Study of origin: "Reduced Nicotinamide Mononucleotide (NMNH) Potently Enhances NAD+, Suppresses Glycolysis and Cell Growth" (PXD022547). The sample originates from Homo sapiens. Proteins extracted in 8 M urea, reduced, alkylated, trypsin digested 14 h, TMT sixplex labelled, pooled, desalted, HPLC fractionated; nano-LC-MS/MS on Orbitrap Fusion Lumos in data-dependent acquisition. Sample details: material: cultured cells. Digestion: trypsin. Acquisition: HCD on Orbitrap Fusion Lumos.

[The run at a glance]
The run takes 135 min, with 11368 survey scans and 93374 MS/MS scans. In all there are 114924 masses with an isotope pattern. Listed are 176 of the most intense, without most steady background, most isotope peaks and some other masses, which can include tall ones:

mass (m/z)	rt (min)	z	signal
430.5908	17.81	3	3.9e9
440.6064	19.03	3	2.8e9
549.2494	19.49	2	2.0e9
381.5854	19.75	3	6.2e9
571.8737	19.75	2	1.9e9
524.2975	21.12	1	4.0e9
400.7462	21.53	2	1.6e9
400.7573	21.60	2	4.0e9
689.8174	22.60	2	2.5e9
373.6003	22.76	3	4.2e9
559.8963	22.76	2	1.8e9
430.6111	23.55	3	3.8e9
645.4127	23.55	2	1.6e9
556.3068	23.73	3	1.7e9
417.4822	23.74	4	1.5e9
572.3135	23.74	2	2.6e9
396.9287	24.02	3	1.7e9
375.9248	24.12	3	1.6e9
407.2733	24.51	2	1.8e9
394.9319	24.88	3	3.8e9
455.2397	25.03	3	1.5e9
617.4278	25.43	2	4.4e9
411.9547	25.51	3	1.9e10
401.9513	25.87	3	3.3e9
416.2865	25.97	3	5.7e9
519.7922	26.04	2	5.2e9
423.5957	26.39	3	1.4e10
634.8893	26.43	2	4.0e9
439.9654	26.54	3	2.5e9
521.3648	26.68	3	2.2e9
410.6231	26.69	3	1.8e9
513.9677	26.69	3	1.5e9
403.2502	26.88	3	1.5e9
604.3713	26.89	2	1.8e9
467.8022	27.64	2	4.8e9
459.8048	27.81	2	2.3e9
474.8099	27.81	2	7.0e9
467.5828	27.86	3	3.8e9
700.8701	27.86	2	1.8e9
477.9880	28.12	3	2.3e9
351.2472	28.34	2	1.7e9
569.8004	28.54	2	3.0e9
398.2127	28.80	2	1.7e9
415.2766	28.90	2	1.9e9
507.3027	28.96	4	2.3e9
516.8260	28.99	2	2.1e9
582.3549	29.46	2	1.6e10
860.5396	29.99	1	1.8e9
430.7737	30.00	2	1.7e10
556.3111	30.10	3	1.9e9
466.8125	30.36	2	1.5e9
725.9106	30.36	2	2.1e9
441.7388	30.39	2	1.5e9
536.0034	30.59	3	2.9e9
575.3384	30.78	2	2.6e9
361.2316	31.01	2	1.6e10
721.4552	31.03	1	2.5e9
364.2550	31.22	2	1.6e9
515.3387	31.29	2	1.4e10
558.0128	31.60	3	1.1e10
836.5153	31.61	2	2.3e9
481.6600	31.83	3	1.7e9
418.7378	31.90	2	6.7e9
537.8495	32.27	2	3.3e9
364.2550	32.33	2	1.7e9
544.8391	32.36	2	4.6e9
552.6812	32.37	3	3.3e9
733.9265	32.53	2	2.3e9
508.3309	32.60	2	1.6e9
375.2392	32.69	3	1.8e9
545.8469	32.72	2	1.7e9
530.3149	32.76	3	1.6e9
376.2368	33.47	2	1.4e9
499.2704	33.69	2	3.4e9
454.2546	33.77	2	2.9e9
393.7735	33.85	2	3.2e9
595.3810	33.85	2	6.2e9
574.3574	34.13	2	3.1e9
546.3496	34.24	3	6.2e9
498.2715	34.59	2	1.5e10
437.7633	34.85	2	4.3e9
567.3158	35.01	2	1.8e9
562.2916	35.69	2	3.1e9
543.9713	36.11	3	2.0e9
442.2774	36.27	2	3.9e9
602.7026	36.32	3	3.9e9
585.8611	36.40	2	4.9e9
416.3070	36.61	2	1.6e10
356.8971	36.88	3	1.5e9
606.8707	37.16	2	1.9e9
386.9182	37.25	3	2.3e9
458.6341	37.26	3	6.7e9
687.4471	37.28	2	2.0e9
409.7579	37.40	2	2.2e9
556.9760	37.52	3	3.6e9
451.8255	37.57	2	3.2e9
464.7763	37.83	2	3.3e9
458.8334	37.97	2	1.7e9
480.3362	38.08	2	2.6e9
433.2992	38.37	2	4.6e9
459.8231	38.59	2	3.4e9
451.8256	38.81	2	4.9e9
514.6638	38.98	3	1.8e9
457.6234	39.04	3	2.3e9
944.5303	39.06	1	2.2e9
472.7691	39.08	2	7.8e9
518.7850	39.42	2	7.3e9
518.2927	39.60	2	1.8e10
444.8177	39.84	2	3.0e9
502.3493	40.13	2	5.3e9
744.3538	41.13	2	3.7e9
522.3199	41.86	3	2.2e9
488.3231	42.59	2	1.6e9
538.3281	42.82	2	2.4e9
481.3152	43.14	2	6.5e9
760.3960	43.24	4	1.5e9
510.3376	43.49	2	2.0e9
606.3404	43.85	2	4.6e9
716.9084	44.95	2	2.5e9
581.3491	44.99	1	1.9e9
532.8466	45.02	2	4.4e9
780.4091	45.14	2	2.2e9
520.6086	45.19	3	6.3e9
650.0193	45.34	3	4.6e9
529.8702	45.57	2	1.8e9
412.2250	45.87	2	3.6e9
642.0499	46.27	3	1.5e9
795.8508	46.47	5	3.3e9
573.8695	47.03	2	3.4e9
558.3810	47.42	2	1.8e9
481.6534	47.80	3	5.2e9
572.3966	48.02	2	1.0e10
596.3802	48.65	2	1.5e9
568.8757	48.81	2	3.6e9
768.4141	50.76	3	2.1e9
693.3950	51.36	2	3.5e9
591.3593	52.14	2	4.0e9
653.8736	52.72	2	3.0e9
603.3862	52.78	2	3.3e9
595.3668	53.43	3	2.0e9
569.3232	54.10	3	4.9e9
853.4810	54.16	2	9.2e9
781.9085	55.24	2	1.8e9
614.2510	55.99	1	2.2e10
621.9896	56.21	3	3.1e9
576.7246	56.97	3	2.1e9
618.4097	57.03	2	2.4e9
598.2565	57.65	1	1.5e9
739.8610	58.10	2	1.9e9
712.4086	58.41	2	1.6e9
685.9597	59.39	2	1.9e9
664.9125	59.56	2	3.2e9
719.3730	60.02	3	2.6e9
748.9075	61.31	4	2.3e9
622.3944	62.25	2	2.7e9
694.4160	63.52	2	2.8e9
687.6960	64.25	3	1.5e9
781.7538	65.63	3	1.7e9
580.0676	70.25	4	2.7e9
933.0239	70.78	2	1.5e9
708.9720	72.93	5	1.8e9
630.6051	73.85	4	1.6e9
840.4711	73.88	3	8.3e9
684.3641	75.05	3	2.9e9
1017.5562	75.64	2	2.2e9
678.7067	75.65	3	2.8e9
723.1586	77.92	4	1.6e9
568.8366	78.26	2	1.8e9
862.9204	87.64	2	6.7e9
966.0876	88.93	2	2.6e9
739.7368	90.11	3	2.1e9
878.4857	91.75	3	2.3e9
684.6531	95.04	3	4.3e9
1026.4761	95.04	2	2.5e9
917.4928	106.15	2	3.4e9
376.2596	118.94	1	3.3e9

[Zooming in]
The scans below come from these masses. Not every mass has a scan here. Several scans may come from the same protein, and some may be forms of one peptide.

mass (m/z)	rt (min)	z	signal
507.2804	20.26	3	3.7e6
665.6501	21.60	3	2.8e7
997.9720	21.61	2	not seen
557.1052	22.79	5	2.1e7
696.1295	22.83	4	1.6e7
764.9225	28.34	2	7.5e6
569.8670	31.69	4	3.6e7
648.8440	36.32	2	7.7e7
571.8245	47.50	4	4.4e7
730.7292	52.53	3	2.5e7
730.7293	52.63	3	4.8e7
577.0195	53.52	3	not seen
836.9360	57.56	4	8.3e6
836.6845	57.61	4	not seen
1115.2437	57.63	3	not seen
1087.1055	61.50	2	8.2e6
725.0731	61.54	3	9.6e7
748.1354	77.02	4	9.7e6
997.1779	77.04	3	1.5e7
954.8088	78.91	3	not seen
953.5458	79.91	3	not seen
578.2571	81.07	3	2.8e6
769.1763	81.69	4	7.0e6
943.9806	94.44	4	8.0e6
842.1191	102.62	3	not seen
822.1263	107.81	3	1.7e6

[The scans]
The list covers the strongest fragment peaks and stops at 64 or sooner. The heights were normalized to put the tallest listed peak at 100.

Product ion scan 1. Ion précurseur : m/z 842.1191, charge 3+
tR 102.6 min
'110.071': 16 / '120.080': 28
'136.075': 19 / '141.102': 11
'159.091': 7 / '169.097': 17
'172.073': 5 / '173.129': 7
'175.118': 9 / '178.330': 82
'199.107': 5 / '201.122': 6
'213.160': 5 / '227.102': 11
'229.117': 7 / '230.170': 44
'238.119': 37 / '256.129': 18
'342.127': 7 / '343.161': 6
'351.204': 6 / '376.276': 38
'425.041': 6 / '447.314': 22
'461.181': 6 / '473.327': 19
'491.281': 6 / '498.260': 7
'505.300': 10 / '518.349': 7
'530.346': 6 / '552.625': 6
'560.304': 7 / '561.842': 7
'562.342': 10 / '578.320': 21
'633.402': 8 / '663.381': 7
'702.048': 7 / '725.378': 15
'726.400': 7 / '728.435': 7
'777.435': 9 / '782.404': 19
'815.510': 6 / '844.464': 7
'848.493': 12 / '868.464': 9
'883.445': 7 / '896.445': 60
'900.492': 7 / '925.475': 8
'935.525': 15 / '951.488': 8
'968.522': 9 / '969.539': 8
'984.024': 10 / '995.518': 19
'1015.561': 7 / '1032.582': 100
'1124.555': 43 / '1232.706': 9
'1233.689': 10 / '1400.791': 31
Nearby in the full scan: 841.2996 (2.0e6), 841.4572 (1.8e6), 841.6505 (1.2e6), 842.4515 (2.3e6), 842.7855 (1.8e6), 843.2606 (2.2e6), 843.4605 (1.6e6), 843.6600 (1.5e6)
Interpretation: (+229.16)-GGFSFGNVEPASLPSASVFVLGR (0.99)
Protein: Nuclear pore complex protein Nup153 (NUP153, P49790)
Fragment matches:
175.118 y1
848.493 y8
935.525 y9
1032.582 y10
1232.706 y12
1400.791 y14
900.492 y18++
491.281 b3
578.320 b4
725.378 b5
782.404 b6
896.445 b7
995.518 b8
1124.555 b9
1015.561 y10-NH3
560.304 b4-H2O
141.102 internal PA-CO
169.097 internal PA
172.073 internal GN
173.129 internal SL-CO
199.107 internal EP-CO
201.122 internal SL
213.160 internal VL
227.102 internal EP
229.117 internal VE
238.119 internal PAS-H2O
256.129 internal PAS
343.161 internal NVE
120.080 Imm-F
230.170 cleaved tag

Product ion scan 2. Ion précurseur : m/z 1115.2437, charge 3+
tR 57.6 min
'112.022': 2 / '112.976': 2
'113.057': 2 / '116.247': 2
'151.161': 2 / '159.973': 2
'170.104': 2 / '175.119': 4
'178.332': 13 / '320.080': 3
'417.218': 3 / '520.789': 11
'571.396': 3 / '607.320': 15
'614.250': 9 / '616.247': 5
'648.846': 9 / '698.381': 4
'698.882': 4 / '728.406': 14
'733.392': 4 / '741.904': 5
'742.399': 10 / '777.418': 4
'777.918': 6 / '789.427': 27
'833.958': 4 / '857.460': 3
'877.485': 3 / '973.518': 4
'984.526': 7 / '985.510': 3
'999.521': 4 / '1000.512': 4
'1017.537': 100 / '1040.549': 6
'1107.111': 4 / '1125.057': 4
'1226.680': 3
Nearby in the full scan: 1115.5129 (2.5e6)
Interpretation: (+229.16)-RQPNISDQQVSALSYSDQIQQPLTNQR (0.90)
Protein: Isoform 1 of Dual specificity tyrosine-phosphorylation-regulated kinase 1A (DYRK1A, Q13627-2)
Fragment matches:
175.119 y1
417.218 y3
728.406 y6
984.526 y8
520.789 b7++
648.846 b9++
698.381 b10++
741.904 b11++
777.418 b12++
833.958 b13++
877.485 b14++
733.392 b11-NH3++
698.882 b10++ 13C
777.918 b12++ 13C

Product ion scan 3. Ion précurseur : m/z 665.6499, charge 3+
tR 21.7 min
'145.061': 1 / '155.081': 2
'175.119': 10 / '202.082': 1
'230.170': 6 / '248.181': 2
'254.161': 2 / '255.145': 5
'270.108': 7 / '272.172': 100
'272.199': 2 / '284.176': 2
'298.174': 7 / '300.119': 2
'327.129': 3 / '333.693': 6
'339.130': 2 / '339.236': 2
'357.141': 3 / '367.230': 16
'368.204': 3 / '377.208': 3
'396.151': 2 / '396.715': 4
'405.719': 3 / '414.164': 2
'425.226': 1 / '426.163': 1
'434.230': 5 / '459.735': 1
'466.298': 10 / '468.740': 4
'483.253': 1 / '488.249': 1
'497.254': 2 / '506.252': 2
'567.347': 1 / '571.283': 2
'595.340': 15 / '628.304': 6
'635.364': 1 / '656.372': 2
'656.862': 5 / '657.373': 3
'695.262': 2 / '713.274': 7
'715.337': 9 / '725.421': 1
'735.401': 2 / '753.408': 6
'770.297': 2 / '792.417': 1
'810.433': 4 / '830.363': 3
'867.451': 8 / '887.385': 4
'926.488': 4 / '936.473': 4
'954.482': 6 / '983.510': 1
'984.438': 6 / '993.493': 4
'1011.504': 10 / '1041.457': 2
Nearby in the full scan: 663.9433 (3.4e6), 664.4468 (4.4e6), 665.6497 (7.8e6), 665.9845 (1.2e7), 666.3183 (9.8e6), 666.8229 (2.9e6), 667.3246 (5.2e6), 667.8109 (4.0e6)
Interpretation: (+229.16)-HVEASGGSGPGDSGPSDPR (0.99)
Protein: Zinc finger CCCH domain-containing protein 4 (ZC3H4, Q9UPT8)
Fragment matches:
175.119 y1
272.172 y2
571.283 y5
628.304 y6
715.337 y7
830.363 y8
887.385 y9
984.438 y10
1041.457 y11
367.230 b1
466.298 b2
595.340 b3
298.174 b3++
333.693 b4++
753.408 b5
377.208 b5++
810.433 b6
405.719 b6++
867.451 b7
434.230 b7++
954.482 b8
1011.504 b9
506.252 b9++
254.161 y2-H2O
255.145 y2-NH3
735.401 b5-H2O
368.204 b5-H2O++
792.417 b6-H2O
396.715 b6-H2O++
425.226 b7-H2O++
936.473 b8-H2O
468.740 b8-H2O++
993.493 b9-H2O
497.254 b9-H2O++
339.236 a1
567.347 a3
926.488 a8
983.510 a9
145.061 internal SG
155.081 internal GP
202.082 internal SGG
270.108 internal PGD
300.119 internal PSD
327.129 internal GPGD
357.141 internal PGDS
414.164 internal PGDSG
230.170 cleaved tag

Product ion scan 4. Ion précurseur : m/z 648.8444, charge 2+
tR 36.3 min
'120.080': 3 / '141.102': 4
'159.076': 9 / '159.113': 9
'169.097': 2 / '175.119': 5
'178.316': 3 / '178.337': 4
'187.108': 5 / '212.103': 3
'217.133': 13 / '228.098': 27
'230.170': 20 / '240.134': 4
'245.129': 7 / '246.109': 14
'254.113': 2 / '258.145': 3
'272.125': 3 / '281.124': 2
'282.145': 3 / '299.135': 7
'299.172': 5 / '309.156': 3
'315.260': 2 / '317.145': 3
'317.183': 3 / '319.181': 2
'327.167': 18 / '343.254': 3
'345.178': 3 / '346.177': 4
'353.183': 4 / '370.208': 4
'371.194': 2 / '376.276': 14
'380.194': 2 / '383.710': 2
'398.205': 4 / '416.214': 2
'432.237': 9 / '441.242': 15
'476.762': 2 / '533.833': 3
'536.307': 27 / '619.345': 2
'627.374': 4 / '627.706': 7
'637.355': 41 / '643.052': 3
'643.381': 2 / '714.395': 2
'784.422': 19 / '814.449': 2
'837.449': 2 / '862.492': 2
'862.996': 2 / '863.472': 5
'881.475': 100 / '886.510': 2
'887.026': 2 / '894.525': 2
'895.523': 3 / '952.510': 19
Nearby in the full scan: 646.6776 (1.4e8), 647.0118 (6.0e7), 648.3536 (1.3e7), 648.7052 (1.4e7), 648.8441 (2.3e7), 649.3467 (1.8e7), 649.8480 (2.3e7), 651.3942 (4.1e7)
Interpretation: SASVAPFTC(+57.02)K(+229.16) (0.99)
Protein: Nuclear pore complex protein Nup153 (NUP153, P49790)
Fragment matches:
376.276 y1
536.307 y2
637.355 y3
784.422 y4
881.475 y5
441.242 y5++
952.510 y6
476.762 y6++
159.076 b2
246.109 b3
345.178 b4
416.214 b5
619.345 y3-H2O
863.472 y5-H2O
432.237 y5-H2O++
228.098 b3-H2O
327.167 b4-H2O
398.205 b5-H2O
317.183 a4
141.102 internal AP-CO
159.113 internal SV-CO
169.097 internal AP
187.108 internal SV
217.133 internal PF-CO
240.134 internal ASV-H2O
245.129 internal PF
258.145 internal ASV
346.177 internal PFT
120.080 Imm-F
230.170 cleaved tag

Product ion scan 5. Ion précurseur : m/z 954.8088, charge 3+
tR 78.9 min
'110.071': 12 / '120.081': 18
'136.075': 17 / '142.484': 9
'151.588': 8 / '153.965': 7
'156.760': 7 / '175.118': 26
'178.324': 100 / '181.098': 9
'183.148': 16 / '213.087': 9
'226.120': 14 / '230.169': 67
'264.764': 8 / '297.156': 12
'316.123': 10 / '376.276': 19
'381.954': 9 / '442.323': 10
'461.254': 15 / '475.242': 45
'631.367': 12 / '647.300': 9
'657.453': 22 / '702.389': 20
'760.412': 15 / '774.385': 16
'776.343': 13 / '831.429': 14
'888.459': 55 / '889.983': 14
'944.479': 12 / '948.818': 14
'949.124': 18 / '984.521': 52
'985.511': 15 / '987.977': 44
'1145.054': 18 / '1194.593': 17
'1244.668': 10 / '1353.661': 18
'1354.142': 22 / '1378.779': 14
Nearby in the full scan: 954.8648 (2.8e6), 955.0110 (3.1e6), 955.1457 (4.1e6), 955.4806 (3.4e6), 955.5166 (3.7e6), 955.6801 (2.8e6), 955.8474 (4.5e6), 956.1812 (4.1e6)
Interpretation: (+229.16)-SGSIGAADSPENWEK(+229.16)VWDNWR (0.99)
Protein: Abasic site processing protein HMCES (HMCES, Q96FZ2)
Fragment matches:
175.118 y1
475.242 y3
776.343 y5
831.429 y10++
944.479 y12++
987.977 y13++
1145.054 y17++
461.254 b3
631.367 b5
702.389 b6
888.459 b8
1194.593 b18++
985.511 b15-H2O++
948.818 precursor-H2O+++
949.124 precursor-NH3+++
230.169 cleaved tag

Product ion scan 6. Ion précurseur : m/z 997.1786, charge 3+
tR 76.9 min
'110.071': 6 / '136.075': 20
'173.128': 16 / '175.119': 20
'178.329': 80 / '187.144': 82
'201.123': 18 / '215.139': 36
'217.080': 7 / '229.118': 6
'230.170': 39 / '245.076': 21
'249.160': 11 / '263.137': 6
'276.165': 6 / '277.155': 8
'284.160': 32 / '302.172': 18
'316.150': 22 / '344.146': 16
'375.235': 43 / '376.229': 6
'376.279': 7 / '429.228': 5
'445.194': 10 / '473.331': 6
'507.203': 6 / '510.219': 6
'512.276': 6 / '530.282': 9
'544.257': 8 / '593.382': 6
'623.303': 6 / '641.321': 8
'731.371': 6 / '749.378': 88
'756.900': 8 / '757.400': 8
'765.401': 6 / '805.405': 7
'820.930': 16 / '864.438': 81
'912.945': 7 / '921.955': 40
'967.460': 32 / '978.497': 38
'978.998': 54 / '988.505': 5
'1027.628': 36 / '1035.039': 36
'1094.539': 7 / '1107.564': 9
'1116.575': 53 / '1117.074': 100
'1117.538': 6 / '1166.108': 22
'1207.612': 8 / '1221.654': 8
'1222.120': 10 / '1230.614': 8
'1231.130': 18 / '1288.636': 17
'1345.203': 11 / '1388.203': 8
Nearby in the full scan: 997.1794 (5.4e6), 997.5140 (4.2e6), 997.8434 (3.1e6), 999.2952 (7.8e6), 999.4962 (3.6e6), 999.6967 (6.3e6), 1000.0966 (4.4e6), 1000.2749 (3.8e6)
Interpretation: TLSLDEVYLIDSGAQYK(+229.16)DGTTDVTR (0.99)
Protein: Xaa-Pro aminopeptidase 1 (XPNPEP1, Q9NQW7)
Fragment matches:
175.119 y1
276.165 y2
375.235 y3
749.378 y7
1221.654 y9
756.900 y11++
820.930 y13++
864.438 y14++
921.955 y15++
978.497 y16++
1035.039 y17++
1116.575 y18++
1166.108 y19++
1230.614 y20++
1388.203 y23++
215.139 b2
302.172 b3
530.282 b5
731.371 y7-H2O
912.945 y15-H2O++
1107.564 y18-H2O++
1222.120 y20-NH3++
284.160 b3-H2O
512.276 b5-H2O
641.321 b6-H2O
187.144 a2
173.128 internal LS-CO
201.123 internal LS
217.080 internal TD
229.118 internal LD
245.076 internal DE
249.160 internal YL-CO
263.137 internal VY
277.155 internal YL
316.150 internal SLD
344.146 internal DEV
445.194 internal SLDE
136.075 Imm-Y
230.170 cleaved tag
757.400 y11++ 13C
978.998 y16++ 13C
1117.074 y18++ 13C

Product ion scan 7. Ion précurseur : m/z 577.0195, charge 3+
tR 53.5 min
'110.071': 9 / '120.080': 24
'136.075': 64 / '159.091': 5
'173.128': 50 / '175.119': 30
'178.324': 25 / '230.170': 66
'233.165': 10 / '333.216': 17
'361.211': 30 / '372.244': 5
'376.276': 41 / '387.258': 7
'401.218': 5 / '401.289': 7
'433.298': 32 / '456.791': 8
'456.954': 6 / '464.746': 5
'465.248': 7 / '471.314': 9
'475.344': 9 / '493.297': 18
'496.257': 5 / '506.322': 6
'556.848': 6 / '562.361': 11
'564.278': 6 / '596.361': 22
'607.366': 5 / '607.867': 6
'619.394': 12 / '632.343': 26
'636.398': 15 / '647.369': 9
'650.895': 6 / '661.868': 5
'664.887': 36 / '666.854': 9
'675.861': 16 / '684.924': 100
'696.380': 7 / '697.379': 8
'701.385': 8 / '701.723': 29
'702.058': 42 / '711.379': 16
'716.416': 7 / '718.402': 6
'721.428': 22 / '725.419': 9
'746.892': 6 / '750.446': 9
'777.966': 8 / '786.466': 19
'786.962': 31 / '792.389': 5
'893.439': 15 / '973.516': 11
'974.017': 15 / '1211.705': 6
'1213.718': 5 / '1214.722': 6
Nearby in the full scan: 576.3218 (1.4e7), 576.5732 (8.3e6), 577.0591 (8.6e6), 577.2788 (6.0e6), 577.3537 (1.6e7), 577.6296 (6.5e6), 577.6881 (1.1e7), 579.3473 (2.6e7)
Interpretation: (+229.16)-MPPK(+229.16)VTSELLR (0.99)
Protein: Xaa-Pro aminopeptidase 1 (XPNPEP1, Q9NQW7)
Fragment matches:
175.119 y1
401.289 y3
718.402 y6
636.398 y9++
684.924 y10++
456.954 y10+++
361.211 b1
456.791 b4++
506.322 b5++
556.848 b6++
664.887 b8++
721.428 b9++
777.966 b10++
701.385 y6-NH3
333.216 a1
230.170 cleaved tag

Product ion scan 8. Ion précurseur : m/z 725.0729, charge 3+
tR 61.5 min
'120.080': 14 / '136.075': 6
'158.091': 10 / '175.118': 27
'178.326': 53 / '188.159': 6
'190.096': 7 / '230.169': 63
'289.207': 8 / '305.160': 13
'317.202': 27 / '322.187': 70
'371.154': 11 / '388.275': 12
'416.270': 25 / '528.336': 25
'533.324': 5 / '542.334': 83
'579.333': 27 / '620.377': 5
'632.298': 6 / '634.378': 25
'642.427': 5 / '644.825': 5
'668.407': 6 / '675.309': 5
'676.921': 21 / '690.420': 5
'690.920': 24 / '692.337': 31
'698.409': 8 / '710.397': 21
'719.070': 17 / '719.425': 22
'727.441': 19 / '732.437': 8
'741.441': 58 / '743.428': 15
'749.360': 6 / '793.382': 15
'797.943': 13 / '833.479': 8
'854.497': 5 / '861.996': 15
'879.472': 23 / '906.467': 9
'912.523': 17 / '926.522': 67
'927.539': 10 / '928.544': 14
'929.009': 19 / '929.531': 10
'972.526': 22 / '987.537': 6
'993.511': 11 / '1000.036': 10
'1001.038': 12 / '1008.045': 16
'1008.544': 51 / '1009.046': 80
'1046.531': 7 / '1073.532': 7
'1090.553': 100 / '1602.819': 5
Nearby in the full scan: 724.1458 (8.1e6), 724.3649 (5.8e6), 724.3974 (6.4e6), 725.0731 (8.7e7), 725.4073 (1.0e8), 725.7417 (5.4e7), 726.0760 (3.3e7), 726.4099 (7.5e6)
Interpretation: (+229.16)-SVYFK(+229.16)PSLTPSGEFR (0.99)
Protein: Nuclear pore complex protein Nup153 (NUP153, P49790)
Fragment matches:
175.118 y1
322.187 y2
692.337 y6
793.382 y7
906.467 y8
1090.553 y10
797.943 y12++
879.472 y13++
929.009 y14++
317.202 b1
416.270 b2
579.333 b3
542.334 b5++
634.378 b7++
690.920 b8++
741.441 b9++
833.479 b11++
861.996 b12++
926.522 b13++
158.091 y1-NH3
305.160 y2-NH3
675.309 y6-NH3
1073.532 y10-NH3
533.324 b5-H2O++
732.437 b9-H2O++
289.207 a1
388.275 a2
719.070 precursor-H2O+++
371.154 internal PSGE
120.080 Imm-F
136.075 Imm-Y
230.169 cleaved tag

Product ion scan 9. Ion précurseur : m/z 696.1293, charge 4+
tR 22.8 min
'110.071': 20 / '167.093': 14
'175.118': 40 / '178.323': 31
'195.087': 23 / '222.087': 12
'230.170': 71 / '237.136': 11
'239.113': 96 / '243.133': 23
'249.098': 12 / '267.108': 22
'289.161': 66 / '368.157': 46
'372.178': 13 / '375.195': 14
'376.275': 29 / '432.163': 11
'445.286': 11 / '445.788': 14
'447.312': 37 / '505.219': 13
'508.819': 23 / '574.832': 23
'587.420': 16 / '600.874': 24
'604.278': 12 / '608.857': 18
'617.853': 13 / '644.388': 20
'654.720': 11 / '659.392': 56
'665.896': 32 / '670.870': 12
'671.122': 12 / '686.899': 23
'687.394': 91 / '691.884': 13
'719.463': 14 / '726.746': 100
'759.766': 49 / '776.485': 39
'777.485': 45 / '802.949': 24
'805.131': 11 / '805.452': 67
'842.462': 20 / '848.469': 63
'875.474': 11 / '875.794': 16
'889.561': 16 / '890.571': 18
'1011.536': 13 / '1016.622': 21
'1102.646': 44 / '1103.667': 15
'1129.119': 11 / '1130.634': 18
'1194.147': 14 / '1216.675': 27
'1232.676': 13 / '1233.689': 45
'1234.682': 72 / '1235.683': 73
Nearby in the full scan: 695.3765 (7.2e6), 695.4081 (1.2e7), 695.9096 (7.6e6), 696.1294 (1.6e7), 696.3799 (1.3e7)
Interpretation: THEHVSEK(+229.16)TSESPSK(+229.16)PGEK(+229.16) (0.99)
Protein: Isoform 5 of Calpastatin (CAST, P20810-5)
Fragment matches:
376.275 y1
659.392 y4
600.874 y7++
644.388 y8++
802.949 y11++
654.720 y12+++
726.746 y14+++
759.766 y15+++
805.452 y16+++
848.469 y17+++
670.870 y18++++
239.113 b2
368.157 b3
505.219 b4
604.278 b5
1130.634 y15-NH3++
110.071 Imm-H
230.170 cleaved tag
671.122 y18++++ 13C

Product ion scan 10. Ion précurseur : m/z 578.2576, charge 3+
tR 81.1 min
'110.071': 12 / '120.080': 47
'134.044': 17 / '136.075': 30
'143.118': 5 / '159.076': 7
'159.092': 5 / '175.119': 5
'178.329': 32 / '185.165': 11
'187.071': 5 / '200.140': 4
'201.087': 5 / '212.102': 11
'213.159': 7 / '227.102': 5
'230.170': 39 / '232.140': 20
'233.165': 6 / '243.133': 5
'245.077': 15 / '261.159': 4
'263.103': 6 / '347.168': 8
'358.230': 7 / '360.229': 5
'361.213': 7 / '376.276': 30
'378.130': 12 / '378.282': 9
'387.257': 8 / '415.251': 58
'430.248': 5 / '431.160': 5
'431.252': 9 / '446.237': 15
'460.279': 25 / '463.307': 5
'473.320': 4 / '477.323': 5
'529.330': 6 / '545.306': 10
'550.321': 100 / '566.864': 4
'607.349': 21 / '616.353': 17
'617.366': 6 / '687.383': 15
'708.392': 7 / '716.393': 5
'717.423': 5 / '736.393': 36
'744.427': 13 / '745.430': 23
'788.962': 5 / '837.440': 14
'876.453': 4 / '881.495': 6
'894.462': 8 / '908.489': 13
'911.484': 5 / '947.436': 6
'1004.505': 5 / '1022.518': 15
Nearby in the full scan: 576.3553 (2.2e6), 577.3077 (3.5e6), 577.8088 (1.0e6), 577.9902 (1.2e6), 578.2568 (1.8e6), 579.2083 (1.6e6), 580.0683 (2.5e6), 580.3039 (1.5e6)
Interpretation: (+229.16)-MVFETGQFDDAED (0.99)
Protein: Coordinator of PRMT5 and differentiation stimulator (COPRS, Q9NQ92)
Fragment matches:
134.044 y1
361.213 b1
460.279 b2
607.349 b3
736.393 b4
837.440 b5
894.462 b6
1022.518 b7
245.077 y2-H2O
876.453 b6-H2O
1004.505 b7-H2O
708.392 a4
378.130 internal FDD
120.080 Imm-F
230.170 cleaved tag

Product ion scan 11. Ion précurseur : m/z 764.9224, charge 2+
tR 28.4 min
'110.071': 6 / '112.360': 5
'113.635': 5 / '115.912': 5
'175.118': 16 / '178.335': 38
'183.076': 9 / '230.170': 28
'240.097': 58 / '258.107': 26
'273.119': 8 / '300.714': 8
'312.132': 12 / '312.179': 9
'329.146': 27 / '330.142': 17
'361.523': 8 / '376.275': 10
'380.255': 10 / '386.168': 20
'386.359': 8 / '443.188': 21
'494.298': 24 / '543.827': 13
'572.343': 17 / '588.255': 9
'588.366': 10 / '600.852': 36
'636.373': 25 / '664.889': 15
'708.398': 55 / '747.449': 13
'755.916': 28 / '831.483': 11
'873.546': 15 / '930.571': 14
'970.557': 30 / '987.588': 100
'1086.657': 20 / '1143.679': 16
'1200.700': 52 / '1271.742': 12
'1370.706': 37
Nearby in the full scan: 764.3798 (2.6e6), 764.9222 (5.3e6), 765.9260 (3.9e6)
Interpretation: (+42.01)-ASGAGGVGGGGGGK(+229.16)IR (0.99)
Protein: Nuclear pore complex protein Nup153 (NUP153, P49790)
Fragment matches:
175.118 y1
873.546 y7
930.571 y8
987.588 y9
494.298 y9++
1086.657 y10
543.827 y10++
1143.679 y11
572.343 y11++
1200.700 y12
600.852 y12++
1271.742 y13
636.373 y13++
664.889 y14++
708.398 y15++
258.107 b3
329.146 b4
386.168 b5
443.188 b6
970.557 y9-NH3
183.076 b2-H2O
240.097 b3-H2O
755.916 precursor-H2O++
273.119 internal SGAG
230.170 cleaved tag

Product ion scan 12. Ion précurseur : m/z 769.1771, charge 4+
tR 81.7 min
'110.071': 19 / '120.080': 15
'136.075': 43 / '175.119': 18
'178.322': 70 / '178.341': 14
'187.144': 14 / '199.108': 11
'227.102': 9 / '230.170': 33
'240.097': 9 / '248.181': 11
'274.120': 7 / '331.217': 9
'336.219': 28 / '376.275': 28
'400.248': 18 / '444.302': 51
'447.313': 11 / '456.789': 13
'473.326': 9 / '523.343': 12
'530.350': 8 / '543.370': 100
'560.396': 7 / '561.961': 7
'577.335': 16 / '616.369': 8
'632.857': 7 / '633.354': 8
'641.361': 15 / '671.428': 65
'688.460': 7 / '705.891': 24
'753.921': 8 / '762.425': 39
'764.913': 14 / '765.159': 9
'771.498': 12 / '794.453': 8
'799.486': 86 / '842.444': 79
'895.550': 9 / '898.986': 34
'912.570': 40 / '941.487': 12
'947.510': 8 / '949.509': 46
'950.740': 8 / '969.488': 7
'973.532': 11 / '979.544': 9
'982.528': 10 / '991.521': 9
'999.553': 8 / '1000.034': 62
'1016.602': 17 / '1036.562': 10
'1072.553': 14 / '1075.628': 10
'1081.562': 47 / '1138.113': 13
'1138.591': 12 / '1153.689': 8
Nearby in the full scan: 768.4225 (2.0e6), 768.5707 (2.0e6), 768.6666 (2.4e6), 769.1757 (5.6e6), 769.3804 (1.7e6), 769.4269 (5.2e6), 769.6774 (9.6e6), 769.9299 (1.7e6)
Interpretation: (+229.16)-TLVQQLYTTLC(+57.02)IEQHQLNK(+229.16)ER (0.99)
Protein: Calcium uniporter protein, mitochondrial (MCU, Q8NE86)
Fragment matches:
175.119 y1
1016.602 y6
577.335 y7++
641.361 y8++
705.891 y9++
762.425 y10++
842.444 y11++
561.961 y11+++
898.986 y12++
949.509 y13++
1000.034 y14++
1081.562 y15++
1138.113 y16++
331.217 b1
444.302 b2
543.370 b3
671.428 b4
799.486 b5
912.570 b6
1075.628 b7
632.857 y8-NH3++
753.921 y10-NH3++
991.521 y14-NH3++
1072.553 y15-H2O++
895.550 b6-NH3
764.913 precursor-NH3++++
274.120 internal LC(+57.02)
110.071 Imm-H
136.075 Imm-Y
230.170 cleaved tag
633.354 y8-NH3++ 13C
765.159 precursor-NH3++++ 13C

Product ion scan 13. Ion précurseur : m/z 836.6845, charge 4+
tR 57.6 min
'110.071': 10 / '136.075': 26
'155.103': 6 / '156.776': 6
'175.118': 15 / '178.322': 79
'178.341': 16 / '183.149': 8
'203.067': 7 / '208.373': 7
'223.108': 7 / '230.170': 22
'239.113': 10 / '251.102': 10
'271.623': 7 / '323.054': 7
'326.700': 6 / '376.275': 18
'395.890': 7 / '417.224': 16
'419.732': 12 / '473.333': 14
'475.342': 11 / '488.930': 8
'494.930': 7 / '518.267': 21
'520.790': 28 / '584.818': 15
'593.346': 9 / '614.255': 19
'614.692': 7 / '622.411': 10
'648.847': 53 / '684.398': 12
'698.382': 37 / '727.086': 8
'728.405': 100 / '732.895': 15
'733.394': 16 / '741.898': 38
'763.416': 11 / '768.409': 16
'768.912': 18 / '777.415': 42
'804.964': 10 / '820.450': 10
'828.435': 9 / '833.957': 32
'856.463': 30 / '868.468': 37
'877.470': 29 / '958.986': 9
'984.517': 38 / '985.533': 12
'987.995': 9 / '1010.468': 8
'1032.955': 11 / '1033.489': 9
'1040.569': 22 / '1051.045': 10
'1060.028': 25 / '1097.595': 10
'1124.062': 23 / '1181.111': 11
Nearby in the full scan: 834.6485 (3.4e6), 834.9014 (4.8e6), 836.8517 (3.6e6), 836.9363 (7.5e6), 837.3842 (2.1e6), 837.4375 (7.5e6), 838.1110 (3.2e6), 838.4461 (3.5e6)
Same neutral mass as scan 2, in a different charge state and at about the same time. The peaks in common include scan 2's b11++, b12++, b13++, b14++, y1, y3, y6 and y8.
Interpretation: (+229.16)-RQPNISDQQVSALSYSDQIQQPLTNQR (0.99)
Protein: Isoform 1 of Dual specificity tyrosine-phosphorylation-regulated kinase 1A (DYRK1A, Q13627-2)
Fragment matches:
175.118 y1
417.224 y3
518.267 y4
728.405 y6
856.463 y7
984.517 y8
1097.595 y9
1040.569 b7
520.790 b7++
584.818 b8++
648.847 b9++
698.382 b10++
741.898 b11++
777.415 b12++
833.957 b13++
877.470 b14++
1060.028 b17++
1124.062 b18++
419.732 y7-H2O++
732.895 b11-H2O++
768.409 b12-H2O++
868.468 b14-H2O++
203.067 internal SD
223.108 internal SY-CO
251.102 internal SY
136.075 Imm-Y
230.170 cleaved tag
733.394 b11-H2O++ 13C
768.912 b12-H2O++ 13C

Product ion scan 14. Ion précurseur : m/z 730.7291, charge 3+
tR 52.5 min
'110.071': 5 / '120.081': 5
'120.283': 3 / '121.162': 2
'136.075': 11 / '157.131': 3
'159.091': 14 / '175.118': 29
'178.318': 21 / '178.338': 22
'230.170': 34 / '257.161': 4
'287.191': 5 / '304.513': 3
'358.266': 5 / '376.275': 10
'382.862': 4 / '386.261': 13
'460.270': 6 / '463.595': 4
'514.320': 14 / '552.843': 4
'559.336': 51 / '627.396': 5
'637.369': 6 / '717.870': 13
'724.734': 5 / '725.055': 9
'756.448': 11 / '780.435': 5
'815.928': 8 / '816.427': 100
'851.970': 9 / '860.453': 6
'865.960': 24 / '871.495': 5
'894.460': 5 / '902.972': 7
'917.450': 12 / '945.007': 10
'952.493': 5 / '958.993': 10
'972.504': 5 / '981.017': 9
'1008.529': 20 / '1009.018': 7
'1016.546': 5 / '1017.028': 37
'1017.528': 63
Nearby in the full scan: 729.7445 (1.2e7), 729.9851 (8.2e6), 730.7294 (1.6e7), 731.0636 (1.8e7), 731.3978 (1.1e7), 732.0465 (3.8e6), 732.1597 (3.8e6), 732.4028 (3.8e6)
Interpretation: (+229.16)-GVQLEC(+57.02)K(+229.16)GEGDVWVR (0.99)
Protein: Mothers against decapentaplegic homolog 4 (SMAD4, Q13485)
Fragment matches:
175.118 y1
460.270 y3
559.336 y4
917.450 y8
717.870 y10++
902.972 y13++
952.493 y14++
287.191 b1
386.261 b2
514.320 b3
627.396 b4
756.448 b5
637.369 b7++
816.427 b11++
865.960 b12++
958.993 b13++
1008.529 b14++
257.161 y2-NH3
894.460 y13-NH3++
358.266 a2
724.734 precursor-H2O+++
725.055 precursor-NH3+++
159.091 Imm-W
230.170 cleaved tag

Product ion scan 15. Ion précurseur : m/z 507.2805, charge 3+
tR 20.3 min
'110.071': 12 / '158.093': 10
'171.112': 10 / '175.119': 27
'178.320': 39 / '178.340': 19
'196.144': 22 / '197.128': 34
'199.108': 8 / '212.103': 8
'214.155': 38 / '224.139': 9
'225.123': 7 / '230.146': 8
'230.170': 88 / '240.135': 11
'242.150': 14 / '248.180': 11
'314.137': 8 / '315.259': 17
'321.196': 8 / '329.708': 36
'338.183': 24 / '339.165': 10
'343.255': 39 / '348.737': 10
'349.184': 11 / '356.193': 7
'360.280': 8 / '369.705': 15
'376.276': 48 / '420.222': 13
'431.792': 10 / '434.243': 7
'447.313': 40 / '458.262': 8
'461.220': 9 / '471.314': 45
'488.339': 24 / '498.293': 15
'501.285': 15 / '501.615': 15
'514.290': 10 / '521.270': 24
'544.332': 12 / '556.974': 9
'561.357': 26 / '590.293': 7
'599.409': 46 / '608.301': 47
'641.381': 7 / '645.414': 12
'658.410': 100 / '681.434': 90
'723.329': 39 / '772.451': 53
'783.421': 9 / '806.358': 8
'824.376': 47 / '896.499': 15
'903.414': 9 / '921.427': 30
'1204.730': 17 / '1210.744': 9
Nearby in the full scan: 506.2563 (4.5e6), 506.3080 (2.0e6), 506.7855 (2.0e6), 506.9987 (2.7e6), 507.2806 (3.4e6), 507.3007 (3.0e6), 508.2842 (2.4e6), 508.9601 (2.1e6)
Interpretation: LQK(+229.16)PTDSTASSR (0.99)
Protein: Zinc finger CCCH domain-containing protein 4 (ZC3H4, Q9UPT8)
Fragment matches:
175.119 y1
349.184 y3
420.222 y4
521.270 y5
608.301 y6
723.329 y7
824.376 y8
921.427 y9
461.220 y9++
242.150 b2
599.409 b3
348.737 b4++
158.093 y1-NH3
590.293 y6-H2O
806.358 y8-H2O
903.414 y9-H2O
224.139 b2-H2O
225.123 b2-NH3
214.155 a2
314.137 internal PTD
230.170 cleaved tag

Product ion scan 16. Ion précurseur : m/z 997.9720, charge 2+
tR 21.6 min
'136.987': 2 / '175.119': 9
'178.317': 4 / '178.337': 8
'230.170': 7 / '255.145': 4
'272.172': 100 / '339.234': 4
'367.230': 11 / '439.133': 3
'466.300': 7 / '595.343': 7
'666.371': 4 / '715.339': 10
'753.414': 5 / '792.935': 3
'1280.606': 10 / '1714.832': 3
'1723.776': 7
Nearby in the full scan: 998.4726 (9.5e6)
The same neutral mass as scan 3, at another charge and at about the same time. Shared peaks include that scan's b1, b2, b3, b5, y1, y2 and y7.
Interpretation: (+229.16)-HVEASGGSGPGDSGPSDPR (0.90)
Protein: Zinc finger CCCH domain-containing protein 4 (ZC3H4, Q9UPT8)
Fragment matches:
175.119 y1
272.172 y2
715.339 y7
367.230 b1
466.300 b2
595.343 b3
666.371 b4
753.414 b5
1280.606 b12
1723.776 b17
255.145 y2-NH3
339.234 a1
230.170 cleaved tag

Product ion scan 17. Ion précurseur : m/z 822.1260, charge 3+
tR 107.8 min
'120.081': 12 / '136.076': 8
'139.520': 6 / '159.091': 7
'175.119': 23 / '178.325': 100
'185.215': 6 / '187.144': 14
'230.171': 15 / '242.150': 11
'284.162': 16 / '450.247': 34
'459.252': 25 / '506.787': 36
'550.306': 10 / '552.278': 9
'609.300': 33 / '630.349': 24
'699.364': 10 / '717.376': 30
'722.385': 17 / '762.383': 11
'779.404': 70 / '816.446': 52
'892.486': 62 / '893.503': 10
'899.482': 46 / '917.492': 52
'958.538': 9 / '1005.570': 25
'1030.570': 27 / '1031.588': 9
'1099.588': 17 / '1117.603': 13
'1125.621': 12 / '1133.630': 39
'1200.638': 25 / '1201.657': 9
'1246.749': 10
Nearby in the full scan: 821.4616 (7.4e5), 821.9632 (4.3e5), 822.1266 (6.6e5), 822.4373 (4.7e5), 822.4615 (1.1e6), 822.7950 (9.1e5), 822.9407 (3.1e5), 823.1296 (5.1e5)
Interpretation: (+229.16)-VWDSVTLSTLQIIGLGTFER (0.99)
Protein: Echinoderm microtubule-associated protein-like 4 (EML4, Q9HC35)
Fragment matches:
175.119 y1
552.278 y4
609.300 y5
722.385 y6
779.404 y7
892.486 y8
1005.570 y9
1133.630 y10
630.349 b3
717.376 b4
816.446 b5
917.492 b6
1030.570 b7
1117.603 b8
762.383 y7-NH3
699.364 b4-H2O
899.482 b6-H2O
1099.588 b8-H2O
1200.638 b9-H2O
242.150 internal LQ
120.081 Imm-F
159.091 Imm-W
230.171 cleaved tag

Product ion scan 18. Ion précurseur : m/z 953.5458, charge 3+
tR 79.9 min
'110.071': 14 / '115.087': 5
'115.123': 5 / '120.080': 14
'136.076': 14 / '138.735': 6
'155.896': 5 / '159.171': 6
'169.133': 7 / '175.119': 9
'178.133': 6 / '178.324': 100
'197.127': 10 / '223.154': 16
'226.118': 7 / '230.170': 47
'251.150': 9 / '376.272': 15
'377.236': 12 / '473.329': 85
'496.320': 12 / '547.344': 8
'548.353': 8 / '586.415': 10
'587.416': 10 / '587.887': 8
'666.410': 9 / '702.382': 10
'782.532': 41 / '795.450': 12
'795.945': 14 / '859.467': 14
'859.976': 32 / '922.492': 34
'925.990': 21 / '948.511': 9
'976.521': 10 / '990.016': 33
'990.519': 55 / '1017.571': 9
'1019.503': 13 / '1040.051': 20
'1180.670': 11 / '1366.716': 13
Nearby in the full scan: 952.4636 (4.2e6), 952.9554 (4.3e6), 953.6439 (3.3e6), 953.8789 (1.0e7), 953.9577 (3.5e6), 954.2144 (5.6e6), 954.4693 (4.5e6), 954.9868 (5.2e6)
Interpretation: (+229.16)-FVASK(+229.16)PLEEEEMEVPVLPK(+229.16) (0.90)
Protein: Nuclear pore complex protein Nup153 (NUP153, P49790)
Fragment matches:
376.272 y1
473.329 y2
586.415 y3
782.532 y5
377.236 b1
547.344 b3
496.320 b5++
859.467 b11++
925.990 y14-NH3++
120.080 Imm-F
230.170 cleaved tag

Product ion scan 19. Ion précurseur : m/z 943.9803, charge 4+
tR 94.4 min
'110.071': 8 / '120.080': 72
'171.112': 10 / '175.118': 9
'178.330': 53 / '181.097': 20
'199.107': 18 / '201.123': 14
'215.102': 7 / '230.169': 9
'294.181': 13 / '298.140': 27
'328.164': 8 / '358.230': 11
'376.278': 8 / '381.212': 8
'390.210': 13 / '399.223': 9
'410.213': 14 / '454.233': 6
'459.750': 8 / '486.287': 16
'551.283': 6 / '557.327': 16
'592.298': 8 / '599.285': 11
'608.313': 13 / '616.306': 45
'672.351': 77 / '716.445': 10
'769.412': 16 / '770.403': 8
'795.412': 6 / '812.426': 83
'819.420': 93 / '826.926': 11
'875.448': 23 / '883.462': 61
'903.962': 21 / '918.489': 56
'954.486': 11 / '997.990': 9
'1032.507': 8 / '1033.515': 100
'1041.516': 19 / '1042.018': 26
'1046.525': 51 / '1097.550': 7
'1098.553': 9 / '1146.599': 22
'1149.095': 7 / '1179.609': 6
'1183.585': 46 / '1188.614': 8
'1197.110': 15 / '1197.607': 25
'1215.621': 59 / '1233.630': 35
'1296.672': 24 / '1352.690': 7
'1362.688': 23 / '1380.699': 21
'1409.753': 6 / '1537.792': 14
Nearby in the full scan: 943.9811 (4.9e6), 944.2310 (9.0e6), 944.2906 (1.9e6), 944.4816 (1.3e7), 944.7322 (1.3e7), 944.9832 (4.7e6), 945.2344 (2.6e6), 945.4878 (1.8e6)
Interpretation: (+229.16)-QQADFVDLSFPTISSTGPN(+0.98)GAIIHYAPVPETNR (0.99)
Protein: Xaa-Pro aminopeptidase 1 (XPNPEP1, Q9NQW7)
Fragment matches:
175.118 y1
390.210 y3
616.306 y5
812.426 y7
883.462 y8
1046.525 y9
1183.585 y10
592.298 y10++
1296.672 y11
1409.753 y12
769.412 y14++
826.926 y15++
875.448 y16++
903.962 y17++
954.486 y18++
997.990 y19++
1041.516 y20++
1197.110 y23++
358.230 b1
486.287 b2
557.327 b3
672.351 b4
819.420 b5
918.489 b6
1033.515 b7
1146.599 b8
1233.630 b9
1380.699 b10
1032.507 y20-H2O++
1215.621 b9-H2O
1362.688 b10-H2O
171.112 internal PT-CO
181.097 internal PT-H2O
199.107 internal PT
201.123 internal LS
215.102 internal VD
294.181 internal PVP
399.223 internal PTIS
454.233 internal PN(+0.98)GAI
110.071 Imm-H
120.080 Imm-F
230.169 cleaved tag
1042.018 y20++ 13C
1197.607 y23++ 13C

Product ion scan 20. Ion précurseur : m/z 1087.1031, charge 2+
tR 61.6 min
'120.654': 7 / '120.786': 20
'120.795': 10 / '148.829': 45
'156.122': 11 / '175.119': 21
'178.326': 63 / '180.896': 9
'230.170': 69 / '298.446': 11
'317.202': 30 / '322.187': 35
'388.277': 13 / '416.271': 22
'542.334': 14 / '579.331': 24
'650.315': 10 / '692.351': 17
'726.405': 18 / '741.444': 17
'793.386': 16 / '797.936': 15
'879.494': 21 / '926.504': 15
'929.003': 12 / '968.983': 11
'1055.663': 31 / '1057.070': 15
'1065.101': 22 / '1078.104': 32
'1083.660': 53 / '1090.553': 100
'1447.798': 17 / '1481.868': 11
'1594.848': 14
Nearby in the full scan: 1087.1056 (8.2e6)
The same neutral mass as scan 8, at another charge and at about the same time. Shared peaks include scan 8's b9++, b13++, y1, y2, y7, y10, y12++ and y14++.
Interpretation: (+229.16)-SVYFK(+229.16)PSLTPSGEFR (0.99)
Protein: Nuclear pore complex protein Nup153 (NUP153, P49790)
Fragment matches:
175.119 y1
322.187 y2
793.386 y7
1090.553 y10
1447.798 y11
1594.848 y12
797.936 y12++
929.003 y14++
317.202 b1
416.271 b2
579.331 b3
726.405 b4
1083.660 b5
1481.868 b9
741.444 b9++
926.504 b13++
388.277 a2
1055.663 a5
1078.104 precursor-H2O++
230.170 cleaved tag

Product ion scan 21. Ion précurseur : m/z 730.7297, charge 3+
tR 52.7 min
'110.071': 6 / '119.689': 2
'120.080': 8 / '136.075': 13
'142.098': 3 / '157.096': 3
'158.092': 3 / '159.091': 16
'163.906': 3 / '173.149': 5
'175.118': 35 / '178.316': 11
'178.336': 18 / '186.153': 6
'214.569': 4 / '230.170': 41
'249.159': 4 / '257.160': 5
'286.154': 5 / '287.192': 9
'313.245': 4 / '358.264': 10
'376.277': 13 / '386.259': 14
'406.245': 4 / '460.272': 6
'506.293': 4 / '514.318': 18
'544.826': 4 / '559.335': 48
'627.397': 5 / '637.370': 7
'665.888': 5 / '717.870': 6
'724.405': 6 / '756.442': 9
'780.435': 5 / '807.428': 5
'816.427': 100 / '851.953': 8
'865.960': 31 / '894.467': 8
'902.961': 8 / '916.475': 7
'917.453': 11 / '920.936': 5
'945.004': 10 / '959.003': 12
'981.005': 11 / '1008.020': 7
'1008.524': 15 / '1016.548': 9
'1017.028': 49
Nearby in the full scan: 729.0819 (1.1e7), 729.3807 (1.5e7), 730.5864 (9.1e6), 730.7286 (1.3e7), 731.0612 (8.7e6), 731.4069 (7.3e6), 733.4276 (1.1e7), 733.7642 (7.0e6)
Same precursor as scan 14 and at about the same time. The peaks in common include that scan's b13++, b14++, y1, y3, y4, y8, y10++ and y13++.
Interpretation: (+229.16)-GVQLEC(+57.02)K(+229.16)GEGDVWVR (0.99)
Protein: Mothers against decapentaplegic homolog 4 (SMAD4, Q13485)
Fragment matches:
175.118 y1
460.272 y3
559.335 y4
917.453 y8
717.870 y10++
902.961 y13++
287.192 b1
386.259 b2
514.318 b3
627.397 b4
756.442 b5
916.475 b6
637.370 b7++
665.888 b8++
816.427 b11++
865.960 b12++
959.003 b13++
1008.524 b14++
158.092 y1-NH3
257.160 y2-NH3
807.428 b11-H2O++
358.264 a2
286.154 internal VW
159.091 Imm-W
230.170 cleaved tag

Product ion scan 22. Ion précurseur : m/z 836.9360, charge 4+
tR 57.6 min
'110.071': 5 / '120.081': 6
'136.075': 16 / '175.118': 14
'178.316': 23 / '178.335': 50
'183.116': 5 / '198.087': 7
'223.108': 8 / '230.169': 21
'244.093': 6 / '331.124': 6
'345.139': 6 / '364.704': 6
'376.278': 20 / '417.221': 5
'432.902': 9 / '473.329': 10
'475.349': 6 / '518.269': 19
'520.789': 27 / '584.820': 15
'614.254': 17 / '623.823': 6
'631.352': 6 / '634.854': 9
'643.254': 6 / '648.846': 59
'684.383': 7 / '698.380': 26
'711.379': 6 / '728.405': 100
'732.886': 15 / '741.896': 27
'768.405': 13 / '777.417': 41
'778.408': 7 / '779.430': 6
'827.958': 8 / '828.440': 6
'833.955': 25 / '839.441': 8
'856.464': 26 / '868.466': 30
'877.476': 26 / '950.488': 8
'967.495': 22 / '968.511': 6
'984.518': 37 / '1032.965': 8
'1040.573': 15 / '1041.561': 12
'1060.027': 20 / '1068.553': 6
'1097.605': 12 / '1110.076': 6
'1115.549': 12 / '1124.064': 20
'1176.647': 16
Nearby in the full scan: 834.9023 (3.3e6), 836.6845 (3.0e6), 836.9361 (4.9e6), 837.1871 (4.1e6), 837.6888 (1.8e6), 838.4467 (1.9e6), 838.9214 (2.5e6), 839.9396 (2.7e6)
Interpretation: (+229.16)-RQPNISDQQVSALSYSDQIQQPLTNQR as its M+1 isotope (0.99)
Protein: Isoform 1 of Dual specificity tyrosine-phosphorylation-regulated kinase 1A (DYRK1A, Q13627-2)
Fragment matches:
175.118 y1
417.221 y3
518.269 y4
631.352 y5
728.405 y6
364.704 y6++
856.464 y7
984.518 y8
1097.605 y9
1040.573 b7
520.789 b7++
584.820 b8++
648.846 b9++
698.380 b10++
741.896 b11++
777.417 b12++
833.955 b13++
877.476 b14++
1060.027 b17++
1124.064 b18++
711.379 y6-NH3
839.441 y7-NH3
967.495 y8-NH3
732.886 b11-H2O++
768.405 b12-H2O++
868.466 b14-H2O++
950.488 b15-NH3++
1115.549 b18-NH3++
244.093 internal DQ
331.124 internal SDQ
136.075 Imm-Y
230.169 cleaved tag

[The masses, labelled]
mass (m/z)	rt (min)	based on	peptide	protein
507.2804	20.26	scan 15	LQK(+229.16)PTDSTASSR	ZC3H4
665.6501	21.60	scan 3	(+229.16)-HVEASGGSGPGDSGPSDPR	ZC3H4
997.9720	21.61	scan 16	(+229.16)-HVEASGGSGPGDSGPSDPR	ZC3H4
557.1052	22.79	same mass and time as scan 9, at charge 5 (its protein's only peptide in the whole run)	THEHVSEK(+229.16)TSESPSK(+229.16)PGEK(+229.16)	CAST (rests on one peptide)
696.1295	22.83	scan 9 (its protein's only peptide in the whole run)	THEHVSEK(+229.16)TSESPSK(+229.16)PGEK(+229.16)	CAST (rests on one peptide)
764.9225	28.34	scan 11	(+42.01)-ASGAGGVGGGGGGK(+229.16)IR	NUP153
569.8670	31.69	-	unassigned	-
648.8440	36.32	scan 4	SASVAPFTC(+57.02)K(+229.16)	NUP153
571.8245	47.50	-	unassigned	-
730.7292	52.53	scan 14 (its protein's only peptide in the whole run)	(+229.16)-GVQLEC(+57.02)K(+229.16)GEGDVWVR	SMAD4 (rests on one peptide)
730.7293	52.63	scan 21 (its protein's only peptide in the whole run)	(+229.16)-GVQLEC(+57.02)K(+229.16)GEGDVWVR	SMAD4 (rests on one peptide)
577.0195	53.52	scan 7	(+229.16)-MPPK(+229.16)VTSELLR	XPNPEP1
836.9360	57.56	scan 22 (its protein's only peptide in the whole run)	(+229.16)-RQPNISDQQVSALSYSDQIQQPLTNQR as its M+1 isotope	DYRK1A (rests on one peptide)
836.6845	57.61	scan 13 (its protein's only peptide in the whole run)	(+229.16)-RQPNISDQQVSALSYSDQIQQPLTNQR	DYRK1A (rests on one peptide)
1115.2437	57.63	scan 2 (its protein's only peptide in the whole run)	(+229.16)-RQPNISDQQVSALSYSDQIQQPLTNQR	DYRK1A (rests on one peptide)
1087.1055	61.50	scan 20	(+229.16)-SVYFK(+229.16)PSLTPSGEFR	NUP153
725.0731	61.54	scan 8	(+229.16)-SVYFK(+229.16)PSLTPSGEFR	NUP153
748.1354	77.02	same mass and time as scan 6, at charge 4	TLSLDEVYLIDSGAQYK(+229.16)DGTTDVTR	XPNPEP1
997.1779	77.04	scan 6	TLSLDEVYLIDSGAQYK(+229.16)DGTTDVTR	XPNPEP1
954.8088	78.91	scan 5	(+229.16)-SGSIGAADSPENWEK(+229.16)VWDNWR	HMCES
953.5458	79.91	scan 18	(+229.16)-FVASK(+229.16)PLEEEEMEVPVLPK(+229.16)	NUP153
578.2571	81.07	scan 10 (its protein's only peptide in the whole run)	(+229.16)-MVFETGQFDDAED	COPRS (rests on one peptide)
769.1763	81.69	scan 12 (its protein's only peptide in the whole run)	(+229.16)-TLVQQLYTTLC(+57.02)IEQHQLNK(+229.16)ER	MCU (rests on one peptide)
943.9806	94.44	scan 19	(+229.16)-QQADFVDLSFPTISSTGPN(+0.98)GAIIHYAPVPETNR	XPNPEP1
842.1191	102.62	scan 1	(+229.16)-GGFSFGNVEPASLPSASVFVLGR	NUP153
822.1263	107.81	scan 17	(+229.16)-VWDSVTLSTLQIIGLGTFER	EML4

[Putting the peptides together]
- Scans 1, 4, 8, 11, 18 and 20: 5 peptides of Nuclear pore complex protein Nup153 (NUP153, P49790). These scans cover residues 2-17, 380-394, 456-474, 1057-1066 and 1080-1102 of its 1475 residues.
- Scans 3, 15 and 16: 2 peptides of Zinc finger CCCH domain-containing protein 4 (ZC3H4, Q9UPT8). These scans cover residues 873-891 and 1082-1093 of its 1303 residues.
- Scans 6, 7 and 19: 3 peptides of Xaa-Pro aminopeptidase 1 (XPNPEP1, Q9NQW7). These scans cover residues 1-11 and 372-429 of its 623 residues.